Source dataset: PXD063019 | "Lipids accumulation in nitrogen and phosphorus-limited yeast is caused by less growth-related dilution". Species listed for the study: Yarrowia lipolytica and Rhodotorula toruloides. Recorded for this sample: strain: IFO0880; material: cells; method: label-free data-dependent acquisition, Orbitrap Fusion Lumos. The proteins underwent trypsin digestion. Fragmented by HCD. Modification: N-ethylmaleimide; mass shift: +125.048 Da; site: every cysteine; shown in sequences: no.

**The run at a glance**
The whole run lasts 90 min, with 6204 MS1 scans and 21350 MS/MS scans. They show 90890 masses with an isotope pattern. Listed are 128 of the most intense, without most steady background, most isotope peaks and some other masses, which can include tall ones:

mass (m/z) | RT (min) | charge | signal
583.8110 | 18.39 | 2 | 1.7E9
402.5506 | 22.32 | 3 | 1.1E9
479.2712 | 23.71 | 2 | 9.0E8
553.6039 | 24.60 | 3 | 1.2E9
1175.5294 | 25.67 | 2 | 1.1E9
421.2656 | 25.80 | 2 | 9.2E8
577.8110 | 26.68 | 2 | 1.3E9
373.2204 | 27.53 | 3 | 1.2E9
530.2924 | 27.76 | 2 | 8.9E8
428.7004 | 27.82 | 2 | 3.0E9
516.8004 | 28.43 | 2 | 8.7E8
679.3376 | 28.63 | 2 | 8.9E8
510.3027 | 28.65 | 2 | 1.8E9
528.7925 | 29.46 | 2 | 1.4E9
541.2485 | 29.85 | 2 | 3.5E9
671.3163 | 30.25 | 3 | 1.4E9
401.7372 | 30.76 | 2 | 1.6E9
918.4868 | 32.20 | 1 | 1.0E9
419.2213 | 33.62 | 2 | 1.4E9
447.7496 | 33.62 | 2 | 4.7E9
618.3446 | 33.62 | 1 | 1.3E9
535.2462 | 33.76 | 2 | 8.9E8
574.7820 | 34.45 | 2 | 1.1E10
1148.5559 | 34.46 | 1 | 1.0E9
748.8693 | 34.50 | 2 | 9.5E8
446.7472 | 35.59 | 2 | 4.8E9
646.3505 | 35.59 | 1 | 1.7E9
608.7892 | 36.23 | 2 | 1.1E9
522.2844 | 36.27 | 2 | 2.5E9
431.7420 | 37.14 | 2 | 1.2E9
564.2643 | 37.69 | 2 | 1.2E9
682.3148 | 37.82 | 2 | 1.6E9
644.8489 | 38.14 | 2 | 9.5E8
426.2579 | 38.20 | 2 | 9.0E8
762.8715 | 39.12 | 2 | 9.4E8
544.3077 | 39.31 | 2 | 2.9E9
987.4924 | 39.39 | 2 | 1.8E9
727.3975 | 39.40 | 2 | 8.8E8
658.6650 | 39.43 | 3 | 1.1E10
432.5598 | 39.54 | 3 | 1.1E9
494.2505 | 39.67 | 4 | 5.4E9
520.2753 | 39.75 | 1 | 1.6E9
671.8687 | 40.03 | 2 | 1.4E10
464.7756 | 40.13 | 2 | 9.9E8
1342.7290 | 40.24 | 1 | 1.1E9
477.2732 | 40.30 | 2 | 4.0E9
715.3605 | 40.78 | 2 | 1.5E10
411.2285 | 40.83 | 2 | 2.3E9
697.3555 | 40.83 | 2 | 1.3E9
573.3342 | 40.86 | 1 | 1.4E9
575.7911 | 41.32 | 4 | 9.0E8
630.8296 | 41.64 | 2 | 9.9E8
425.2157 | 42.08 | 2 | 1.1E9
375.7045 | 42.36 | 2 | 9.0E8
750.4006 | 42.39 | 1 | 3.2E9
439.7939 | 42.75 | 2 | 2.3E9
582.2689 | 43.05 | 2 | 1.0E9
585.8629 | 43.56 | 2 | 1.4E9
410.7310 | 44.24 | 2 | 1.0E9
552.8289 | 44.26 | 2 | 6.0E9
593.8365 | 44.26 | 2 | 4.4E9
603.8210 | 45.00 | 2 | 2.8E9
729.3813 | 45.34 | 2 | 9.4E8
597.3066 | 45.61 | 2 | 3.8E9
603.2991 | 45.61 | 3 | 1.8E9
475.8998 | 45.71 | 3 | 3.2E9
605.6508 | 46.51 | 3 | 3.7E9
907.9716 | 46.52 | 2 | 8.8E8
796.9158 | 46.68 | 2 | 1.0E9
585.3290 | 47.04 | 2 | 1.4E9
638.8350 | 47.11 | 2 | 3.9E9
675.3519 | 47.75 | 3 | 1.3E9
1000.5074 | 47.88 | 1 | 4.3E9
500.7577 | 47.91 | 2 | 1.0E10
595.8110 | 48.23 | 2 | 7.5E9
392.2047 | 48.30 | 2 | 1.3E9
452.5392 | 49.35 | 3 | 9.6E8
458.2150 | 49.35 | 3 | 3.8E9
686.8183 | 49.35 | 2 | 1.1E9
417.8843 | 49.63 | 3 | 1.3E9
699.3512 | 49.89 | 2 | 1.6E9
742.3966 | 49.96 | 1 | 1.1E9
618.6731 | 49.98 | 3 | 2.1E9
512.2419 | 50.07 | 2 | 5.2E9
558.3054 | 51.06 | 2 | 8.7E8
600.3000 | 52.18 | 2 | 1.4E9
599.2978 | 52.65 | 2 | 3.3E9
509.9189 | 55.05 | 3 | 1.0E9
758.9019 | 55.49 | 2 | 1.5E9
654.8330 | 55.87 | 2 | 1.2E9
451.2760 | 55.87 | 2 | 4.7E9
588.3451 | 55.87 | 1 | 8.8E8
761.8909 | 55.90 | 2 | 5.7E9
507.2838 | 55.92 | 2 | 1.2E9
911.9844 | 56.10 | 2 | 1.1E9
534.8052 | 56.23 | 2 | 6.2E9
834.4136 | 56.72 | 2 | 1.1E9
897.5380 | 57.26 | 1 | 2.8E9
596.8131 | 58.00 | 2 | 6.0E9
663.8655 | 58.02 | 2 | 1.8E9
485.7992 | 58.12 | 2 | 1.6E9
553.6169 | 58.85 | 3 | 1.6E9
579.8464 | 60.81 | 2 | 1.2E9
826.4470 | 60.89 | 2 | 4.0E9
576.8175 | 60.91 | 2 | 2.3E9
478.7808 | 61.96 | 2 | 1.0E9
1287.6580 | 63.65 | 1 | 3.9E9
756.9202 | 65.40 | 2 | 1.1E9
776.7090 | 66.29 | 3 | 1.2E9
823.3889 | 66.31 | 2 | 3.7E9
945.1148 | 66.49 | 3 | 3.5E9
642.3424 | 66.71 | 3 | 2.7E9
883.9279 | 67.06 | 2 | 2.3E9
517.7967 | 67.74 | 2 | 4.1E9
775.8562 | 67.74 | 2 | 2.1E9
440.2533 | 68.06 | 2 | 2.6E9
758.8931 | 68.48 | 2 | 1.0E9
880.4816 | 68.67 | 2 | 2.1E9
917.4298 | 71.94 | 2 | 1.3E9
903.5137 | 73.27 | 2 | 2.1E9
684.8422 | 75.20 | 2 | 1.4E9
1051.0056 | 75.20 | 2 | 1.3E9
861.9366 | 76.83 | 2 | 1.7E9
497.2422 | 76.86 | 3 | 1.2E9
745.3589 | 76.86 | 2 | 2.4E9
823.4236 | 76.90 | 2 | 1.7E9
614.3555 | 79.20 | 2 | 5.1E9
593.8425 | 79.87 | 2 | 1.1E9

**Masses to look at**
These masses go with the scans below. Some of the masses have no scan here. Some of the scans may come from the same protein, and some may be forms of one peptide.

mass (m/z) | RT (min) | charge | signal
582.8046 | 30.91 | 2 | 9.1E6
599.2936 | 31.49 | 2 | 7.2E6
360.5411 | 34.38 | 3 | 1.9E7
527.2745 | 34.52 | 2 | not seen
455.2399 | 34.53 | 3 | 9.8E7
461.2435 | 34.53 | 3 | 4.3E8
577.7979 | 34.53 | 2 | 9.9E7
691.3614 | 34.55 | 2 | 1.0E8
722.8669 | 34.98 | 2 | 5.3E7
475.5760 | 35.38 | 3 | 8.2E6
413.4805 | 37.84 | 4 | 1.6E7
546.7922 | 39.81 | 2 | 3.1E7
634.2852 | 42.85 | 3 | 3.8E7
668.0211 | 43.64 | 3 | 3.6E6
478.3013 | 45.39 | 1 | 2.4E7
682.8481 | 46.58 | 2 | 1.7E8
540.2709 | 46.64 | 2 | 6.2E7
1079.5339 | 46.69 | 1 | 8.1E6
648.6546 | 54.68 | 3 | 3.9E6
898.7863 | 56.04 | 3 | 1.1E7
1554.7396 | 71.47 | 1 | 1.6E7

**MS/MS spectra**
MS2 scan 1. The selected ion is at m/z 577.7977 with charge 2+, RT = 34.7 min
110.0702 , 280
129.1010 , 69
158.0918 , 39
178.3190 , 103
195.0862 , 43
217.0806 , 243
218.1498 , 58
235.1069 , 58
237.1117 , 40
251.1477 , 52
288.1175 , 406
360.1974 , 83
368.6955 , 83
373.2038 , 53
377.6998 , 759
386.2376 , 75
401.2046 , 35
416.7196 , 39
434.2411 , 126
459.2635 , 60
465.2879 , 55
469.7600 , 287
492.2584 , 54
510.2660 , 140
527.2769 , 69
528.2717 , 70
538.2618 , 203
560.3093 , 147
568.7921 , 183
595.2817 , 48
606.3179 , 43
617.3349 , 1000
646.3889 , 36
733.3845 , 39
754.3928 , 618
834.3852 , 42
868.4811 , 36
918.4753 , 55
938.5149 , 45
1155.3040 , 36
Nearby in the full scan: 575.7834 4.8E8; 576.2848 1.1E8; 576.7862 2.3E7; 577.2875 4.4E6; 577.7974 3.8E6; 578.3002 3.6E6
Ranked matches: {"TDALHGTVAGGR": "confident"}
From: FGENESH: predicted gene_1.535 protein (FGENESH: predicted gene_1.535, A0A0K3C4U7)
Ions assigned: y7 (617.3349), y8²⁺ (377.6998), y8 (754.3928), b3 (288.1175), y10²⁺ (469.7600), immonium H (110.0702), b2 (217.0806), b5 (538.2618), precursor-H2O²⁺ (568.7921), y6 (560.3093), a5 (510.2660), y9²⁺ (434.2411), y8-H2O²⁺ (368.6955), y4 (360.1974), y11²⁺ (527.2769), y5 (459.2635), a4 (373.2038), int LH (251.1477), b6 (595.2817), y10 (938.5149), int HG (195.0862), y1-NH3 (158.0918), b4 (401.2046)

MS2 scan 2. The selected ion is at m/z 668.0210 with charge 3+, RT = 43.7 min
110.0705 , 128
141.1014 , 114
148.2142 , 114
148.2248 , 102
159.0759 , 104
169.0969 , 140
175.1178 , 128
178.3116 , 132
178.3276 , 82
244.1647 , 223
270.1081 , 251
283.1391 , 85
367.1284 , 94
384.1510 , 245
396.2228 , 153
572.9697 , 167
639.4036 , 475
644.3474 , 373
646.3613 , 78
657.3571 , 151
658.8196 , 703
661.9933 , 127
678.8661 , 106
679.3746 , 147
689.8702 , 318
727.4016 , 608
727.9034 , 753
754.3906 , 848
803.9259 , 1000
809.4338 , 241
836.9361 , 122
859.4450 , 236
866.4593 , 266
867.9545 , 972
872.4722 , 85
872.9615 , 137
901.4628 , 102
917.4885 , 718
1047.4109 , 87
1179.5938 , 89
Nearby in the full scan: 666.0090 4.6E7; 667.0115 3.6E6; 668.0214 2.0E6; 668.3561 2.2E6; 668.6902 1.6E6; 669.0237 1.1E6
Ranked matches: {"APVQVESTRPGPMSPPPVR": "probable"}
From: BY PROTMAP: gi|342319738|gb|EGU11685.1| RhoA GTPase effector DIA/Diaphanous [Rhodotorula glutinis ATCC 204091] (FGENESH: predicted gene_6.427, A0A0K3CD19)
Ions assigned: y15²⁺ (803.9259), y16²⁺ (867.9545), y14²⁺ (754.3906), y17²⁺ (917.4885), y18³⁺ (644.3474), y13²⁺ (689.8702), y16-NH3²⁺ (859.4450), b4 (396.2228), b2 (169.0969), y1 (175.1178), a2 (141.1014)

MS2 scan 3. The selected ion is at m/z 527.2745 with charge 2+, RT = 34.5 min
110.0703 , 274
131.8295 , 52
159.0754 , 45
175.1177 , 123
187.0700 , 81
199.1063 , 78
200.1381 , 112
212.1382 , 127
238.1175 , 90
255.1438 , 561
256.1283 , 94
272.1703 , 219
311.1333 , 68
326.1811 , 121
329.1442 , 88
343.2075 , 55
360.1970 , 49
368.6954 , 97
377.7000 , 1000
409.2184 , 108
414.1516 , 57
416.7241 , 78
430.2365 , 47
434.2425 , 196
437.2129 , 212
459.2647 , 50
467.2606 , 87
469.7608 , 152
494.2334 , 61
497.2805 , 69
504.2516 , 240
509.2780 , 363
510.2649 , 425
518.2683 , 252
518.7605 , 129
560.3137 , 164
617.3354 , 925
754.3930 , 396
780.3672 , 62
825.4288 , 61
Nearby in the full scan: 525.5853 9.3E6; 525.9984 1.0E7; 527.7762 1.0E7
Relative to scan 1, this peptide measures about 101.05 Da lighter. Recurring here: that scan's y4, y5, y6, y7, y8, y8²⁺, y9²⁺ and y10²⁺. Moved by the same mass: that scan's b3 to 187.0700 (b2 here), b5 to 437.2129 (b4 here), b6 to 494.2334 (b5 here).
Ranked matches: {"DALHGTVAGGR": "confident"}
From: FGENESH: predicted gene_1.535 protein (FGENESH: predicted gene_1.535, A0A0K3C4U7)
Ions assigned: y8²⁺ (377.7000), y7 (617.3354), y8 (754.3930), immonium H (110.0703), precursor-H2O²⁺ (518.2683), b4 (437.2129), y9²⁺ (434.2425), y6 (560.3137), y10²⁺ (469.7608), precursor-NH3²⁺ (518.7605), y1 (175.1177), a4 (409.2184), y8-H2O²⁺ (368.6954), b2 (187.0700), b5 (494.2334), y5 (459.2647), y4 (360.1970), a2 (159.0754)

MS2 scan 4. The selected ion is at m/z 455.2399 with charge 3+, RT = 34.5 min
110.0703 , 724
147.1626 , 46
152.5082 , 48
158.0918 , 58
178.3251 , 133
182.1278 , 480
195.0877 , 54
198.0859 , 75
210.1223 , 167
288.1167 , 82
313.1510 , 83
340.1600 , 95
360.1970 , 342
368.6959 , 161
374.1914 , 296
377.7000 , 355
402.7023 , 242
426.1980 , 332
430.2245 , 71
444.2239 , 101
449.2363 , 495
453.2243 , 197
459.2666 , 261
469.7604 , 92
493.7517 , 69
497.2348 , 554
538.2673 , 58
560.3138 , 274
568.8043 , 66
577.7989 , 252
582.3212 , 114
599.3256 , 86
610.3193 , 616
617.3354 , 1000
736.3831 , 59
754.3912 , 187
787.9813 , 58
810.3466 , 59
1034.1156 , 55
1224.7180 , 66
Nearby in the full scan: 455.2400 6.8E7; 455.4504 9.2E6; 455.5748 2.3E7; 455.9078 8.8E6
Ranked matches: {"QVT[Dehydrated]DALHGTVAGGR": "unlikely", "QVTD[Dehydrated]ALHGTVAGGR": "unlikely"}
The site of the modification is ambiguous.
From: FGENESH: predicted gene_1.535 protein (FGENESH: predicted gene_1.535, A0A0K3C4U7), if the peptide is right
Ions assigned (best match): y7 (617.3354), immonium H (110.0703), b6 (610.3193), b5 (497.2348), precursor-H2O³⁺ (449.2363), y8²⁺ (377.7000), y4 (360.1970), b4 (426.1980), b7²⁺ (374.1914), y6 (560.3138), y5 (459.2666), b8²⁺ (402.7023), b9²⁺ (453.2243), y8 (754.3912), b2-H2O (210.1223), y8-H2O²⁺ (368.6959), a6 (582.3212), b9-H2O²⁺ (444.2239), y10²⁺ (469.7604), y7-H2O (599.3256), b10-H2O²⁺ (493.7517), y8-H2O (736.3831), y1-NH3 (158.0918), int HG (195.0877)

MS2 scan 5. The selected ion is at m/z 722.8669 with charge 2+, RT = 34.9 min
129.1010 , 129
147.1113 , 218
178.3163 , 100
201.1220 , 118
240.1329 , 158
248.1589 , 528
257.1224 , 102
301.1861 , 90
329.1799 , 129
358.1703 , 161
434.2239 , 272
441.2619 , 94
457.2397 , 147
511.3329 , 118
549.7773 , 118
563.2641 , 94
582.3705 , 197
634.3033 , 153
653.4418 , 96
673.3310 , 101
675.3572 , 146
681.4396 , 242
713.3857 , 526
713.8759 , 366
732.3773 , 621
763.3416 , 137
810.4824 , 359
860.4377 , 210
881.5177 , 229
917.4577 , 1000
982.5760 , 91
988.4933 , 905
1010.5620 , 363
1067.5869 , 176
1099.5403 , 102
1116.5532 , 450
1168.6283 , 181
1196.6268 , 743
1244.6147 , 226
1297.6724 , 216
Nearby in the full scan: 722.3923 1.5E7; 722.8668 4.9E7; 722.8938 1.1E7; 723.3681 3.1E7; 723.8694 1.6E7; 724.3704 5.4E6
Ranked matches: {"VTGAQAGQGGSWAVR": "confident"}
From: Mannosyl-oligosaccharide glucosidase (FGENESH: predicted gene_11.256, A0A0K3CJP7)
Ions assigned: y9 (917.4577), y10 (988.4933), y7 (732.3773), y11 (1116.5532), y13 (1244.6147), y8 (860.4377), int TGAQ (358.1703), b3-H2O (240.1329), b5 (457.2397), y6 (675.3572), b4 (329.1799), y11-H2O²⁺ (549.7773), b2 (201.1220), int GAQ (257.1224), y14²⁺ (673.3310), a4 (301.1861)
Further peaks fit a co-eluting peptide: RAAIVAVEAEGETK, charge 2, m/z 722.39; its peaks: y1 (147.1113), y2 (248.1589), y4 (434.2239), b5 (511.3329), y5 (563.2641), b6 (582.3705), y6 (634.3033), b7 (681.4396), y7 (763.3416), b8 (810.4824), b9 (881.5177), b10 (1010.5620), b11 (1067.5869), b12 (1196.6268), b13 (1297.6724)

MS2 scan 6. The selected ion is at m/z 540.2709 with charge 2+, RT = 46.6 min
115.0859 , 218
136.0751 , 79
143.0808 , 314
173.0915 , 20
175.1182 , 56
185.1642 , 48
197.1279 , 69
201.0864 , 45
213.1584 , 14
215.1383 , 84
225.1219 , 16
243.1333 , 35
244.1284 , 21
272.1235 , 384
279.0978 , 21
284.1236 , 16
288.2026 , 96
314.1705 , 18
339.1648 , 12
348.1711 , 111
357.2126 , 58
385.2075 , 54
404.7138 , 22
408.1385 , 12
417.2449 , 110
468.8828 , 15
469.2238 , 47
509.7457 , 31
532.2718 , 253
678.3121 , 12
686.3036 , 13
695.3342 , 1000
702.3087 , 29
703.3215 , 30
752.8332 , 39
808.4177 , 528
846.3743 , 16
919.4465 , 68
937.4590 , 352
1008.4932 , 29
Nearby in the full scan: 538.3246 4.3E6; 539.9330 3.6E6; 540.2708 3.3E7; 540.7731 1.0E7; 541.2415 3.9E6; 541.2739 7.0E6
Ranked matches: {"AAEIYDELR": "confident"}
From: Mannosyl-oligosaccharide glucosidase (FGENESH: predicted gene_11.256, A0A0K3CJP7)
Ions assigned: y5 (695.3342), y6 (808.4177), b3 (272.1235), y7 (937.4590), b2 (143.0808), y4 (532.2718), a2 (115.0859), y5²⁺ (348.1711), y3 (417.2449), y2 (288.2026), int EI-CO (215.1383), immonium Y (136.0751), y7-H2O (919.4465), a4 (357.2126), y1 (175.1182), b4 (385.2075), int AE (201.0864), int EI (243.1333), y8 (1008.4932), y6²⁺ (404.7138), int YD (279.0978), a3 (244.1284), int AE-CO (173.0915), int AEI (314.1705), int EI-H2O (225.1219), y5-H2O²⁺ (339.1648), int YDE (408.1385), y5-NH3 (678.3121)

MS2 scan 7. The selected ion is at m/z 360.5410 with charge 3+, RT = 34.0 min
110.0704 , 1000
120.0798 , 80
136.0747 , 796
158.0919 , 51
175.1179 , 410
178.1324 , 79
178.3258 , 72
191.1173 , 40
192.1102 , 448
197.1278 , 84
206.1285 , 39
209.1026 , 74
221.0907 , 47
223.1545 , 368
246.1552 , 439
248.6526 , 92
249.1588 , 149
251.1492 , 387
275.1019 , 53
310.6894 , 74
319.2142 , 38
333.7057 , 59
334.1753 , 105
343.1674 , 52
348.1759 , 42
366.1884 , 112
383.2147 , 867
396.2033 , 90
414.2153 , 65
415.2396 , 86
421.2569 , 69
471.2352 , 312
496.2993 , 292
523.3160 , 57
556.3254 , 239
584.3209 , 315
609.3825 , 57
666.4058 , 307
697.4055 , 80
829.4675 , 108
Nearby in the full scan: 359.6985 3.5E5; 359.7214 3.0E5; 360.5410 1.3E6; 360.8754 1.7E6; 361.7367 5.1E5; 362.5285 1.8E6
Ranked matches: {"HLYGLIHAR": "confident"}
From: Casein kinase II subunit beta (Rt10032_c02g0989, A0A511K9G4)
Ions assigned: immonium H (110.0704), y3 (383.2147), immonium Y (136.0747), y3²⁺ (192.1102), y2 (246.1552), y1 (175.1179), b2 (251.1492), a2 (223.1545), b5 (584.3209), b4 (471.2352), y6 (666.4058), y4 (496.2993), a5 (556.3254), y3-NH3 (366.1884), y7 (829.4675), int LYG (334.1753), y4²⁺ (248.6526), b3-H2O (396.2033), y7²⁺ (415.2396), b6 (697.4055), int HA (209.1026), int GLIH (421.2569), b3 (414.2153), y6²⁺ (333.7057), y5 (609.3825), y1-NH3 (158.0919), int YG (221.0907)

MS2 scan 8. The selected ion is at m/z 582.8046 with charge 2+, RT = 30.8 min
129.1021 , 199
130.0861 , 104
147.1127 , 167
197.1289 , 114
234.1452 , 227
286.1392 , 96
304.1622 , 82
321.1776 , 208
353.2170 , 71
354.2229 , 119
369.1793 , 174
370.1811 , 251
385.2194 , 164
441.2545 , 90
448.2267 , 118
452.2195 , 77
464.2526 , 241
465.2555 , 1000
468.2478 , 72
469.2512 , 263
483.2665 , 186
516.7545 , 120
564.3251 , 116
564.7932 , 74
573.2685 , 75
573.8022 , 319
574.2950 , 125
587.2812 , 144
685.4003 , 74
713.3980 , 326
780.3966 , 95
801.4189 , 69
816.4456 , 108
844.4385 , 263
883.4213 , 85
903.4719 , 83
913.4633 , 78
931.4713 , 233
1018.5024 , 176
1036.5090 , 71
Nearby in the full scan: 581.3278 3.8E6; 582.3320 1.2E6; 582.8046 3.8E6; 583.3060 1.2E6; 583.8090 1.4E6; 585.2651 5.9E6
Ranked matches: {"RIDSLGAMSSK": "confident"}
From: BY PROTMAP: gi|342319738|gb|EGU11685.1| RhoA GTPase effector DIA/Diaphanous [Rhodotorula glutinis ATCC 204091] (FGENESH: predicted gene_6.427, A0A0K3CD19)
Ions assigned: b7 (713.3980), precursor-H2O²⁺ (573.8022), b8 (844.4385), b9 (931.4713), y2 (234.1452), y3 (321.1776), y1-H2O (129.1021), b10 (1018.5024), y1 (147.1127), b3 (385.2194), precursor-NH3²⁺ (574.2950), a8 (816.4456), y1-NH3 (130.0861), y8 (780.3966), a9 (903.4719), b9-H2O (913.4633), y4 (452.2195), a7 (685.4003)

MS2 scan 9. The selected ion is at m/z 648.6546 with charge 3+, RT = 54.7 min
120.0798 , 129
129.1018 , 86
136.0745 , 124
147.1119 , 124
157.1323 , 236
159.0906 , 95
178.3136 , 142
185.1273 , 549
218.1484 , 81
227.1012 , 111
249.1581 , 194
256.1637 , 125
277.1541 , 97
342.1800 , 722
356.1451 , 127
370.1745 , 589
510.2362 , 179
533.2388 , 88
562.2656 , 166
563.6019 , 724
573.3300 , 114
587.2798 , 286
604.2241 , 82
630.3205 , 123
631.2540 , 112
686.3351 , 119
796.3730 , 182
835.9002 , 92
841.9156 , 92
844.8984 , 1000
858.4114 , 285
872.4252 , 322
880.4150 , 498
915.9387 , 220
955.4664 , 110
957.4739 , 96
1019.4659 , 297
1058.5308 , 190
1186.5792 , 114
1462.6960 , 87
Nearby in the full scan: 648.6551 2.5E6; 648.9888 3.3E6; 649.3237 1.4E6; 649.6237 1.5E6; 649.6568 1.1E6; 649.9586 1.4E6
Ranked matches: {"IAAPEEFQTVTAHEMAAK": "confident"}
From: RHTO0S17e02630g1_1 (RHTO0S_17e02630g, A0A061BMT2)
Ions assigned: y15²⁺ (844.8984), y15³⁺ (563.6019), y7-H2O²⁺ (370.1745), b2 (185.1273), y16²⁺ (880.4150), y16³⁺ (587.2798), y8 (858.4114), a2 (157.1323), y17²⁺ (915.9387), y10 (1058.5308), y14²⁺ (796.3730), immonium F (120.0798), int PEE (356.1451), b3 (256.1637), y1 (147.1119), y6 (686.3351), y11 (1186.5792), int PE (227.1012), y9 (957.4739), y15-H2O²⁺ (835.9002), y13 (1462.6960), y1-H2O (129.1018), y2 (218.1484)

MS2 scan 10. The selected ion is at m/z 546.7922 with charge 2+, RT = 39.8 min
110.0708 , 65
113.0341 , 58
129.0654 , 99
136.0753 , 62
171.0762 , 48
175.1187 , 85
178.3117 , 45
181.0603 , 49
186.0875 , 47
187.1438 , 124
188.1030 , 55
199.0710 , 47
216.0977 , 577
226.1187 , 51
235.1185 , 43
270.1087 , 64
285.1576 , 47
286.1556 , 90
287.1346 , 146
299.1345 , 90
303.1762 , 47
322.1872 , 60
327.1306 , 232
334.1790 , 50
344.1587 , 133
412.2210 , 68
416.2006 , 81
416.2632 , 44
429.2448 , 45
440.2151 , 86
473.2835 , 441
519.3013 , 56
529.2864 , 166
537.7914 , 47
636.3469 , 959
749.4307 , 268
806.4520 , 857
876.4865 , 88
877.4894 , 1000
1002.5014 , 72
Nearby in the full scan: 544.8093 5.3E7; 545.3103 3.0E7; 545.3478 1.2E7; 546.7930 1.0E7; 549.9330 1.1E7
Ranked matches: {"TNAGLYGLQR": "confident"}
From: Mannosyl-oligosaccharide glucosidase (FGENESH: predicted gene_11.256, A0A0K3CJP7)
Ions assigned: y8 (877.4894), y5 (636.3469), y7 (806.4520), b2 (216.0977), y4 (473.2835), y6 (749.4307), b4-NH3 (327.1306), b3 (287.1346), b4 (344.1587), int AG (129.0654), b5-NH3 (440.2151), y1 (175.1187), b3-NH3 (270.1087), immonium Y (136.0753), a2 (188.1030), int GLY (334.1790), int NA (186.0875), b2-NH3 (199.0710), precursor-H2O²⁺ (537.7914), y2 (303.1762), y3 (416.2632)

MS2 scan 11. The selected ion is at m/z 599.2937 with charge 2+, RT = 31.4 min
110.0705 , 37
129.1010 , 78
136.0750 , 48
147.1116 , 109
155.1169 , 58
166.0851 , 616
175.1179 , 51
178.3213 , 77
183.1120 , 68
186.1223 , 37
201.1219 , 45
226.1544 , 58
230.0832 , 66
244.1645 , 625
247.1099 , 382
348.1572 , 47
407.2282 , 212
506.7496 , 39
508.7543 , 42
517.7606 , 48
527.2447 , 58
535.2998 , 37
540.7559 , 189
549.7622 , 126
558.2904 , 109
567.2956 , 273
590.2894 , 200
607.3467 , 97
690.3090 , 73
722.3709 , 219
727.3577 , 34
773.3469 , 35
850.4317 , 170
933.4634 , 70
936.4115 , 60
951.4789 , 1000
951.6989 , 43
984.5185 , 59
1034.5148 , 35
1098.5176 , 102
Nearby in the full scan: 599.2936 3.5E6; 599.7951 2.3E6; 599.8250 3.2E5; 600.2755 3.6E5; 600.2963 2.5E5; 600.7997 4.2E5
Ranked matches: none found

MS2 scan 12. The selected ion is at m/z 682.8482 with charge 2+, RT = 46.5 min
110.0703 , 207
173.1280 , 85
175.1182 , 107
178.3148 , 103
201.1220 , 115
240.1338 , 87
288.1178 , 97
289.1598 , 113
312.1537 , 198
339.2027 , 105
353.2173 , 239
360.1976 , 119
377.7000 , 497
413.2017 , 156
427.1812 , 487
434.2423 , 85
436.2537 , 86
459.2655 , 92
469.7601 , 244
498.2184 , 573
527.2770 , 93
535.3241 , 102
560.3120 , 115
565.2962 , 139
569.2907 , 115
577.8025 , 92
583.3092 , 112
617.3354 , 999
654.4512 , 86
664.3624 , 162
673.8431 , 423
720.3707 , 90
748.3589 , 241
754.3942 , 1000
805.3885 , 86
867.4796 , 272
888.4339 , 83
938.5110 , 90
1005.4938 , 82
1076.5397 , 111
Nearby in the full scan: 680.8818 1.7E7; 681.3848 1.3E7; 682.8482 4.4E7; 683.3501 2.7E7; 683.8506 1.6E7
Relative to scan 1, the neutral mass is about 210.10 Da heavier. Shared peaks include scan 1's y6, y7, y8, y8²⁺, y9²⁺, y10, y10²⁺ and y11²⁺. Shifted by that mass: that scan's b2 to 427.1812 (b4 here), b3 to 498.2184 (b5 here), b5 to 748.3589 (b7 here), b6 to 805.3885 (b8 here).
Ranked matches: {"[Gln->pyro-Glu]-QVTDALHGTVAGGR": "confident"}
From: FGENESH: predicted gene_1.535 protein (FGENESH: predicted gene_1.535, A0A0K3C4U7)
Ions assigned: y8 (754.3942), y7 (617.3354), b5 (498.2184), y8²⁺ (377.7000), b4 (427.1812), precursor-H2O²⁺ (673.8431), y9 (867.4796), y10²⁺ (469.7601), b7 (748.3589), immonium H (110.0703), b3 (312.1537), y4 (360.1976), int VT (201.1220), y12-NH3²⁺ (569.2907), y6 (560.3120), y3 (289.1598), b11 (1076.5397), y1 (175.1182), int TDA (288.1178), y11²⁺ (527.2770), y5 (459.2655), y12²⁺ (577.8025), y10 (938.5110), b8 (805.3885), y9²⁺ (434.2423), int VT-CO (173.1280), b10 (1005.4938)

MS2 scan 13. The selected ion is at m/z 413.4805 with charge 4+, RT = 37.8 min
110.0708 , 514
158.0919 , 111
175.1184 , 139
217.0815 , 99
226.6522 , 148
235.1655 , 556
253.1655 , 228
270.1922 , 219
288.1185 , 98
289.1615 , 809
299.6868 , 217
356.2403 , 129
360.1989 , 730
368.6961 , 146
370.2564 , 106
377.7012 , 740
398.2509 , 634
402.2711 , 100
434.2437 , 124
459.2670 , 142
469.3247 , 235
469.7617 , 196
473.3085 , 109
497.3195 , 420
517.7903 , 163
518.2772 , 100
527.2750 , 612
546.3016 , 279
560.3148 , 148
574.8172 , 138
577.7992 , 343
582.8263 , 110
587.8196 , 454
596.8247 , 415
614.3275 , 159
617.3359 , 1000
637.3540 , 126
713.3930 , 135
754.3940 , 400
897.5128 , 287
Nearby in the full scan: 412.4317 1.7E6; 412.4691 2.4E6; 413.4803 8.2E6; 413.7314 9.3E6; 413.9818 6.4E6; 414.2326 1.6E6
Compared with scan 1, this peptide measures about 496.31 Da heavier. The peaks in common include that scan's y5, y6, y7, y8, y8²⁺, y9²⁺, y10²⁺ and y11²⁺. Shifted by that mass: that scan's b2 to 713.3930 (b6 here), b4 to 897.5128 (b8 here).
Ranked matches: {"LRQVTDALHGTVAGGR": "confident"}
From: FGENESH: predicted gene_1.535 protein (FGENESH: predicted gene_1.535, A0A0K3C4U7)
Ions assigned: y7 (617.3359), y3 (289.1615), y8²⁺ (377.7012), y4 (360.1989), b3 (398.2509), y11²⁺ (527.2750), immonium H (110.0708), b11-H2O²⁺ (587.8196), b4 (497.3195), b11²⁺ (596.8247), y8 (754.3940), y12²⁺ (577.7992), b8 (897.5128), b10²⁺ (546.3016), a4 (469.3247), b2-NH3 (253.1655), b2 (270.1922), b5²⁺ (299.6868), y10²⁺ (469.7617), b9²⁺ (517.7903), y6 (560.3148), y8-H2O²⁺ (368.6961), y5 (459.2670), y1 (175.1184), b6 (713.3930), b12-H2O²⁺ (637.3540), y9²⁺ (434.2437), y1-NH3 (158.0919), a3 (370.2564), int TD (217.0815), int TDA (288.1185)

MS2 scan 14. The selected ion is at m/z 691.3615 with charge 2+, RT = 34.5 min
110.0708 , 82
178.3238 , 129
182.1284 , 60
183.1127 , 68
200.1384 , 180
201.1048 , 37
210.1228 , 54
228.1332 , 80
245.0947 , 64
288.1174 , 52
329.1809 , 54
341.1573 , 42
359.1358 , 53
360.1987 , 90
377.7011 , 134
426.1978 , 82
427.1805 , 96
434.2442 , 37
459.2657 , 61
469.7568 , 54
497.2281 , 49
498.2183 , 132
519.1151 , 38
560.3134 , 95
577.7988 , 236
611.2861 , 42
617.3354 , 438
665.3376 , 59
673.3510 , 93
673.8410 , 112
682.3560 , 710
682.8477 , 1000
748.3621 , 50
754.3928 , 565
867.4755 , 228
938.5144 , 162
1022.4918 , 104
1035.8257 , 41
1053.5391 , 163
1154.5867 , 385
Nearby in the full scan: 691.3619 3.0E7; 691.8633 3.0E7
Compared with scan 12, the neutral mass is about 17.03 Da heavier. The peaks in common include that scan's y7, y8, y8²⁺, y9, y9²⁺, y10, y10²⁺ and y12²⁺. Moved by the same mass: scan 12's b3 to 329.1809.
Ranked matches: {"QVTDALHGTVAGGR": "confident"}
From: FGENESH: predicted gene_1.535 protein (FGENESH: predicted gene_1.535, A0A0K3C4U7)
Ions assigned: precursor-NH3²⁺ (682.8477), precursor-H2O²⁺ (682.3560), y8 (754.3928), y7 (617.3354), y12 (1154.5867), y12²⁺ (577.7988), y9 (867.4755), a2 (200.1384), y11 (1053.5391), y10 (938.5144), y8²⁺ (377.7011), b5-NH3 (498.2183), b4-NH3 (427.1805), y6 (560.3134), y4 (360.1987), b4-H2O (426.1978), immonium H (110.0708), b2 (228.1332), y5 (459.2657), y10²⁺ (469.7568), b2-H2O (210.1228), b3 (329.1809), int TDA (288.1174), b7-NH3 (748.3621), y9²⁺ (434.2442)

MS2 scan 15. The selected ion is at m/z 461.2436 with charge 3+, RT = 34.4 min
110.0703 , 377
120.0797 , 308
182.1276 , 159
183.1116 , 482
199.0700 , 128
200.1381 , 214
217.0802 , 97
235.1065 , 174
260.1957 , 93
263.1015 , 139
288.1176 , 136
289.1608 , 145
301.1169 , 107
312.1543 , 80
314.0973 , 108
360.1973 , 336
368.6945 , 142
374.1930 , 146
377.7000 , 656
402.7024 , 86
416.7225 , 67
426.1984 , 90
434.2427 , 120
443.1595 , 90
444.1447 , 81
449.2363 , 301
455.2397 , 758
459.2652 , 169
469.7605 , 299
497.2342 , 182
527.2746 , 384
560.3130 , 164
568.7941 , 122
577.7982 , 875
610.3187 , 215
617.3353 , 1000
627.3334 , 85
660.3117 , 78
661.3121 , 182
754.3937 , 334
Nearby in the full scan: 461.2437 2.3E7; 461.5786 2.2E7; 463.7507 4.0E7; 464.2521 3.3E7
The same neutral mass as scan 14, at another charge and at about the same time. Shared peaks include scan 14's y5, y6, y7, y8, y8²⁺, y9²⁺, y10²⁺ and y12²⁺.
Ranked matches: {"QVTDALHGTVAGGR": "confident"}
From: FGENESH: predicted gene_1.535 protein (FGENESH: predicted gene_1.535, A0A0K3C4U7)
Ions assigned: y7 (617.3353), y12²⁺ (577.7982), precursor-H2O³⁺ (455.2397), y8²⁺ (377.7000), y11²⁺ (527.2746), immonium H (110.0703), y4 (360.1973), y8 (754.3937), y10²⁺ (469.7605), b6-H2O (610.3187), a2 (200.1381), b5-H2O (497.2342), y5 (459.2652), y6 (560.3130), b7-H2O²⁺ (374.1930), y3 (289.1608), y8-H2O²⁺ (368.6945), int TDA (288.1176), int TD-H2O (199.0700), y12-H2O²⁺ (568.7941), y9²⁺ (434.2427), int TD (217.0802), b4-H2O (426.1984), b8-H2O²⁺ (402.7024), y13²⁺ (627.3334), b3-NH3 (312.1543)

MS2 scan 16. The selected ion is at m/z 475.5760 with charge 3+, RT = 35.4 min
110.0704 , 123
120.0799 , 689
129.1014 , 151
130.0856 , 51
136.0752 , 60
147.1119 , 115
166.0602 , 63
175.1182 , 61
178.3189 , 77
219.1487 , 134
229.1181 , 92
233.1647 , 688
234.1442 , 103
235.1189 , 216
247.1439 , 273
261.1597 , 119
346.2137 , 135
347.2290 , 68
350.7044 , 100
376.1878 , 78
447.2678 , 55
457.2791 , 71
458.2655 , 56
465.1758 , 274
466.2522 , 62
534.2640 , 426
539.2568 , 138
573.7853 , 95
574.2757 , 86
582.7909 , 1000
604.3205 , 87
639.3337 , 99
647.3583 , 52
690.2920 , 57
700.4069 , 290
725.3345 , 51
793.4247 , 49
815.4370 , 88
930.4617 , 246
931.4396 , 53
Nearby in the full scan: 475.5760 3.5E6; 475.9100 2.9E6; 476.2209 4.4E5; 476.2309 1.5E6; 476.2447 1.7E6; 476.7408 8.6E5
Ranked matches: {"FLPHDDPQQLSK": "confident"}
From: FGENESH: predicted gene_1.535 protein (FGENESH: predicted gene_1.535, A0A0K3C4U7)
Ions assigned: y10²⁺ (582.7909), immonium F (120.0799), a2 (233.1647), y9²⁺ (534.2640), y6 (700.4069), int PHDD (465.1758), y8 (930.4617), int PH (235.1189), immonium H (110.0704), b2 (261.1597), y1 (147.1119), y2 (234.1442), y6²⁺ (350.7044), y11²⁺ (639.3337), y10-H2O²⁺ (573.7853), y7 (815.4370), y10-NH3²⁺ (574.2757), y4-H2O (457.2791), y3 (347.2290), int PHDDPQ (690.2920), y4-NH3 (458.2655), b6 (725.3345), y1-NH3 (130.0856)

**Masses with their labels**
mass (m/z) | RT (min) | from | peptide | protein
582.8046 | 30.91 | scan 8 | RIDSLGAMSSK | BY PROTMAP: gi|342319738|gb|EGU11685.1| RhoA GTPase effector DIA/Diaphanous [Rhodotorula glutinis ATCC 204091] (A0A0K3CD19)
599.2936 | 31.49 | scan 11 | unknown | -
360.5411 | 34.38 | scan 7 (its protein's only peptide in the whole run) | HLYGLIHAR | Casein kinase II subunit beta (A0A511K9G4) (rests on one peptide)
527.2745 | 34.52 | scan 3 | DALHGTVAGGR | FGENESH: predicted gene_1.535 protein (A0A0K3C4U7)
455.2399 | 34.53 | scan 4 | QVT[Dehydrated]DALHGTVAGGR (only a guess) | FGENESH: predicted gene_1.535 protein (A0A0K3C4U7), if the peptide is right
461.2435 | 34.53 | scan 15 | QVTDALHGTVAGGR | FGENESH: predicted gene_1.535 protein (A0A0K3C4U7)
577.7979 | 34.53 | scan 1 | TDALHGTVAGGR | FGENESH: predicted gene_1.535 protein (A0A0K3C4U7)
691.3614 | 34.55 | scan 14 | QVTDALHGTVAGGR | FGENESH: predicted gene_1.535 protein (A0A0K3C4U7)
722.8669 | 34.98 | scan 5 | VTGAQAGQGGSWAVR | Mannosyl-oligosaccharide glucosidase (A0A0K3CJP7)
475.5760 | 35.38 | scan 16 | FLPHDDPQQLSK | FGENESH: predicted gene_1.535 protein (A0A0K3C4U7)
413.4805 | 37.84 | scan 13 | LRQVTDALHGTVAGGR | FGENESH: predicted gene_1.535 protein (A0A0K3C4U7)
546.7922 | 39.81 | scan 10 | TNAGLYGLQR | Mannosyl-oligosaccharide glucosidase (A0A0K3CJP7)
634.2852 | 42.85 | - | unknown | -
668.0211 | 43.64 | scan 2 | APVQVESTRPGPMSPPPVR | BY PROTMAP: gi|342319738|gb|EGU11685.1| RhoA GTPase effector DIA/Diaphanous [Rhodotorula glutinis ATCC 204091] (A0A0K3CD19)
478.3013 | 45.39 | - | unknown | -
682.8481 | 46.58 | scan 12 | [Gln->pyro-Glu]-QVTDALHGTVAGGR | FGENESH: predicted gene_1.535 protein (A0A0K3C4U7)
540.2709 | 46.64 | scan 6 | AAEIYDELR | Mannosyl-oligosaccharide glucosidase (A0A0K3CJP7)
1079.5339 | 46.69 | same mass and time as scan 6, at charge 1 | AAEIYDELR | Mannosyl-oligosaccharide glucosidase (A0A0K3CJP7)
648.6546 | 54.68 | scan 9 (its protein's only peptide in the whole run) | IAAPEEFQTVTAHEMAAK | RHTO0S17e02630g1_1 (A0A061BMT2) (rests on one peptide)
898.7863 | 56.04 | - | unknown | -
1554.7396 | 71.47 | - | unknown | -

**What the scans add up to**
- Scans 1, 3, 12, 13, 14, 15 and 16: 5 peptides of FGENESH: predicted gene_1.535 protein (FGENESH: predicted gene_1.535, A0A0K3C4U7). These scans cover residues 52-63 and 156-171 of its 261 residues. Scan 4 may belong here too.
- Scans 2 and 8: 2 peptides of BY PROTMAP: gi|342319738|gb|EGU11685.1| RhoA GTPase effector DIA/Diaphanous [Rhodotorula glutinis ATCC 204091] (FGENESH: predicted gene_6.427, A0A0K3CD19). These scans cover residues 829-839 and 853-871 of its 2645 residues.
- Scans 5, 6 and 10: 3 peptides of Mannosyl-oligosaccharide glucosidase (FGENESH: predicted gene_11.256, A0A0K3CJP7). These scans cover residues 122-136, 275-284 and 750-758 of its 808 residues.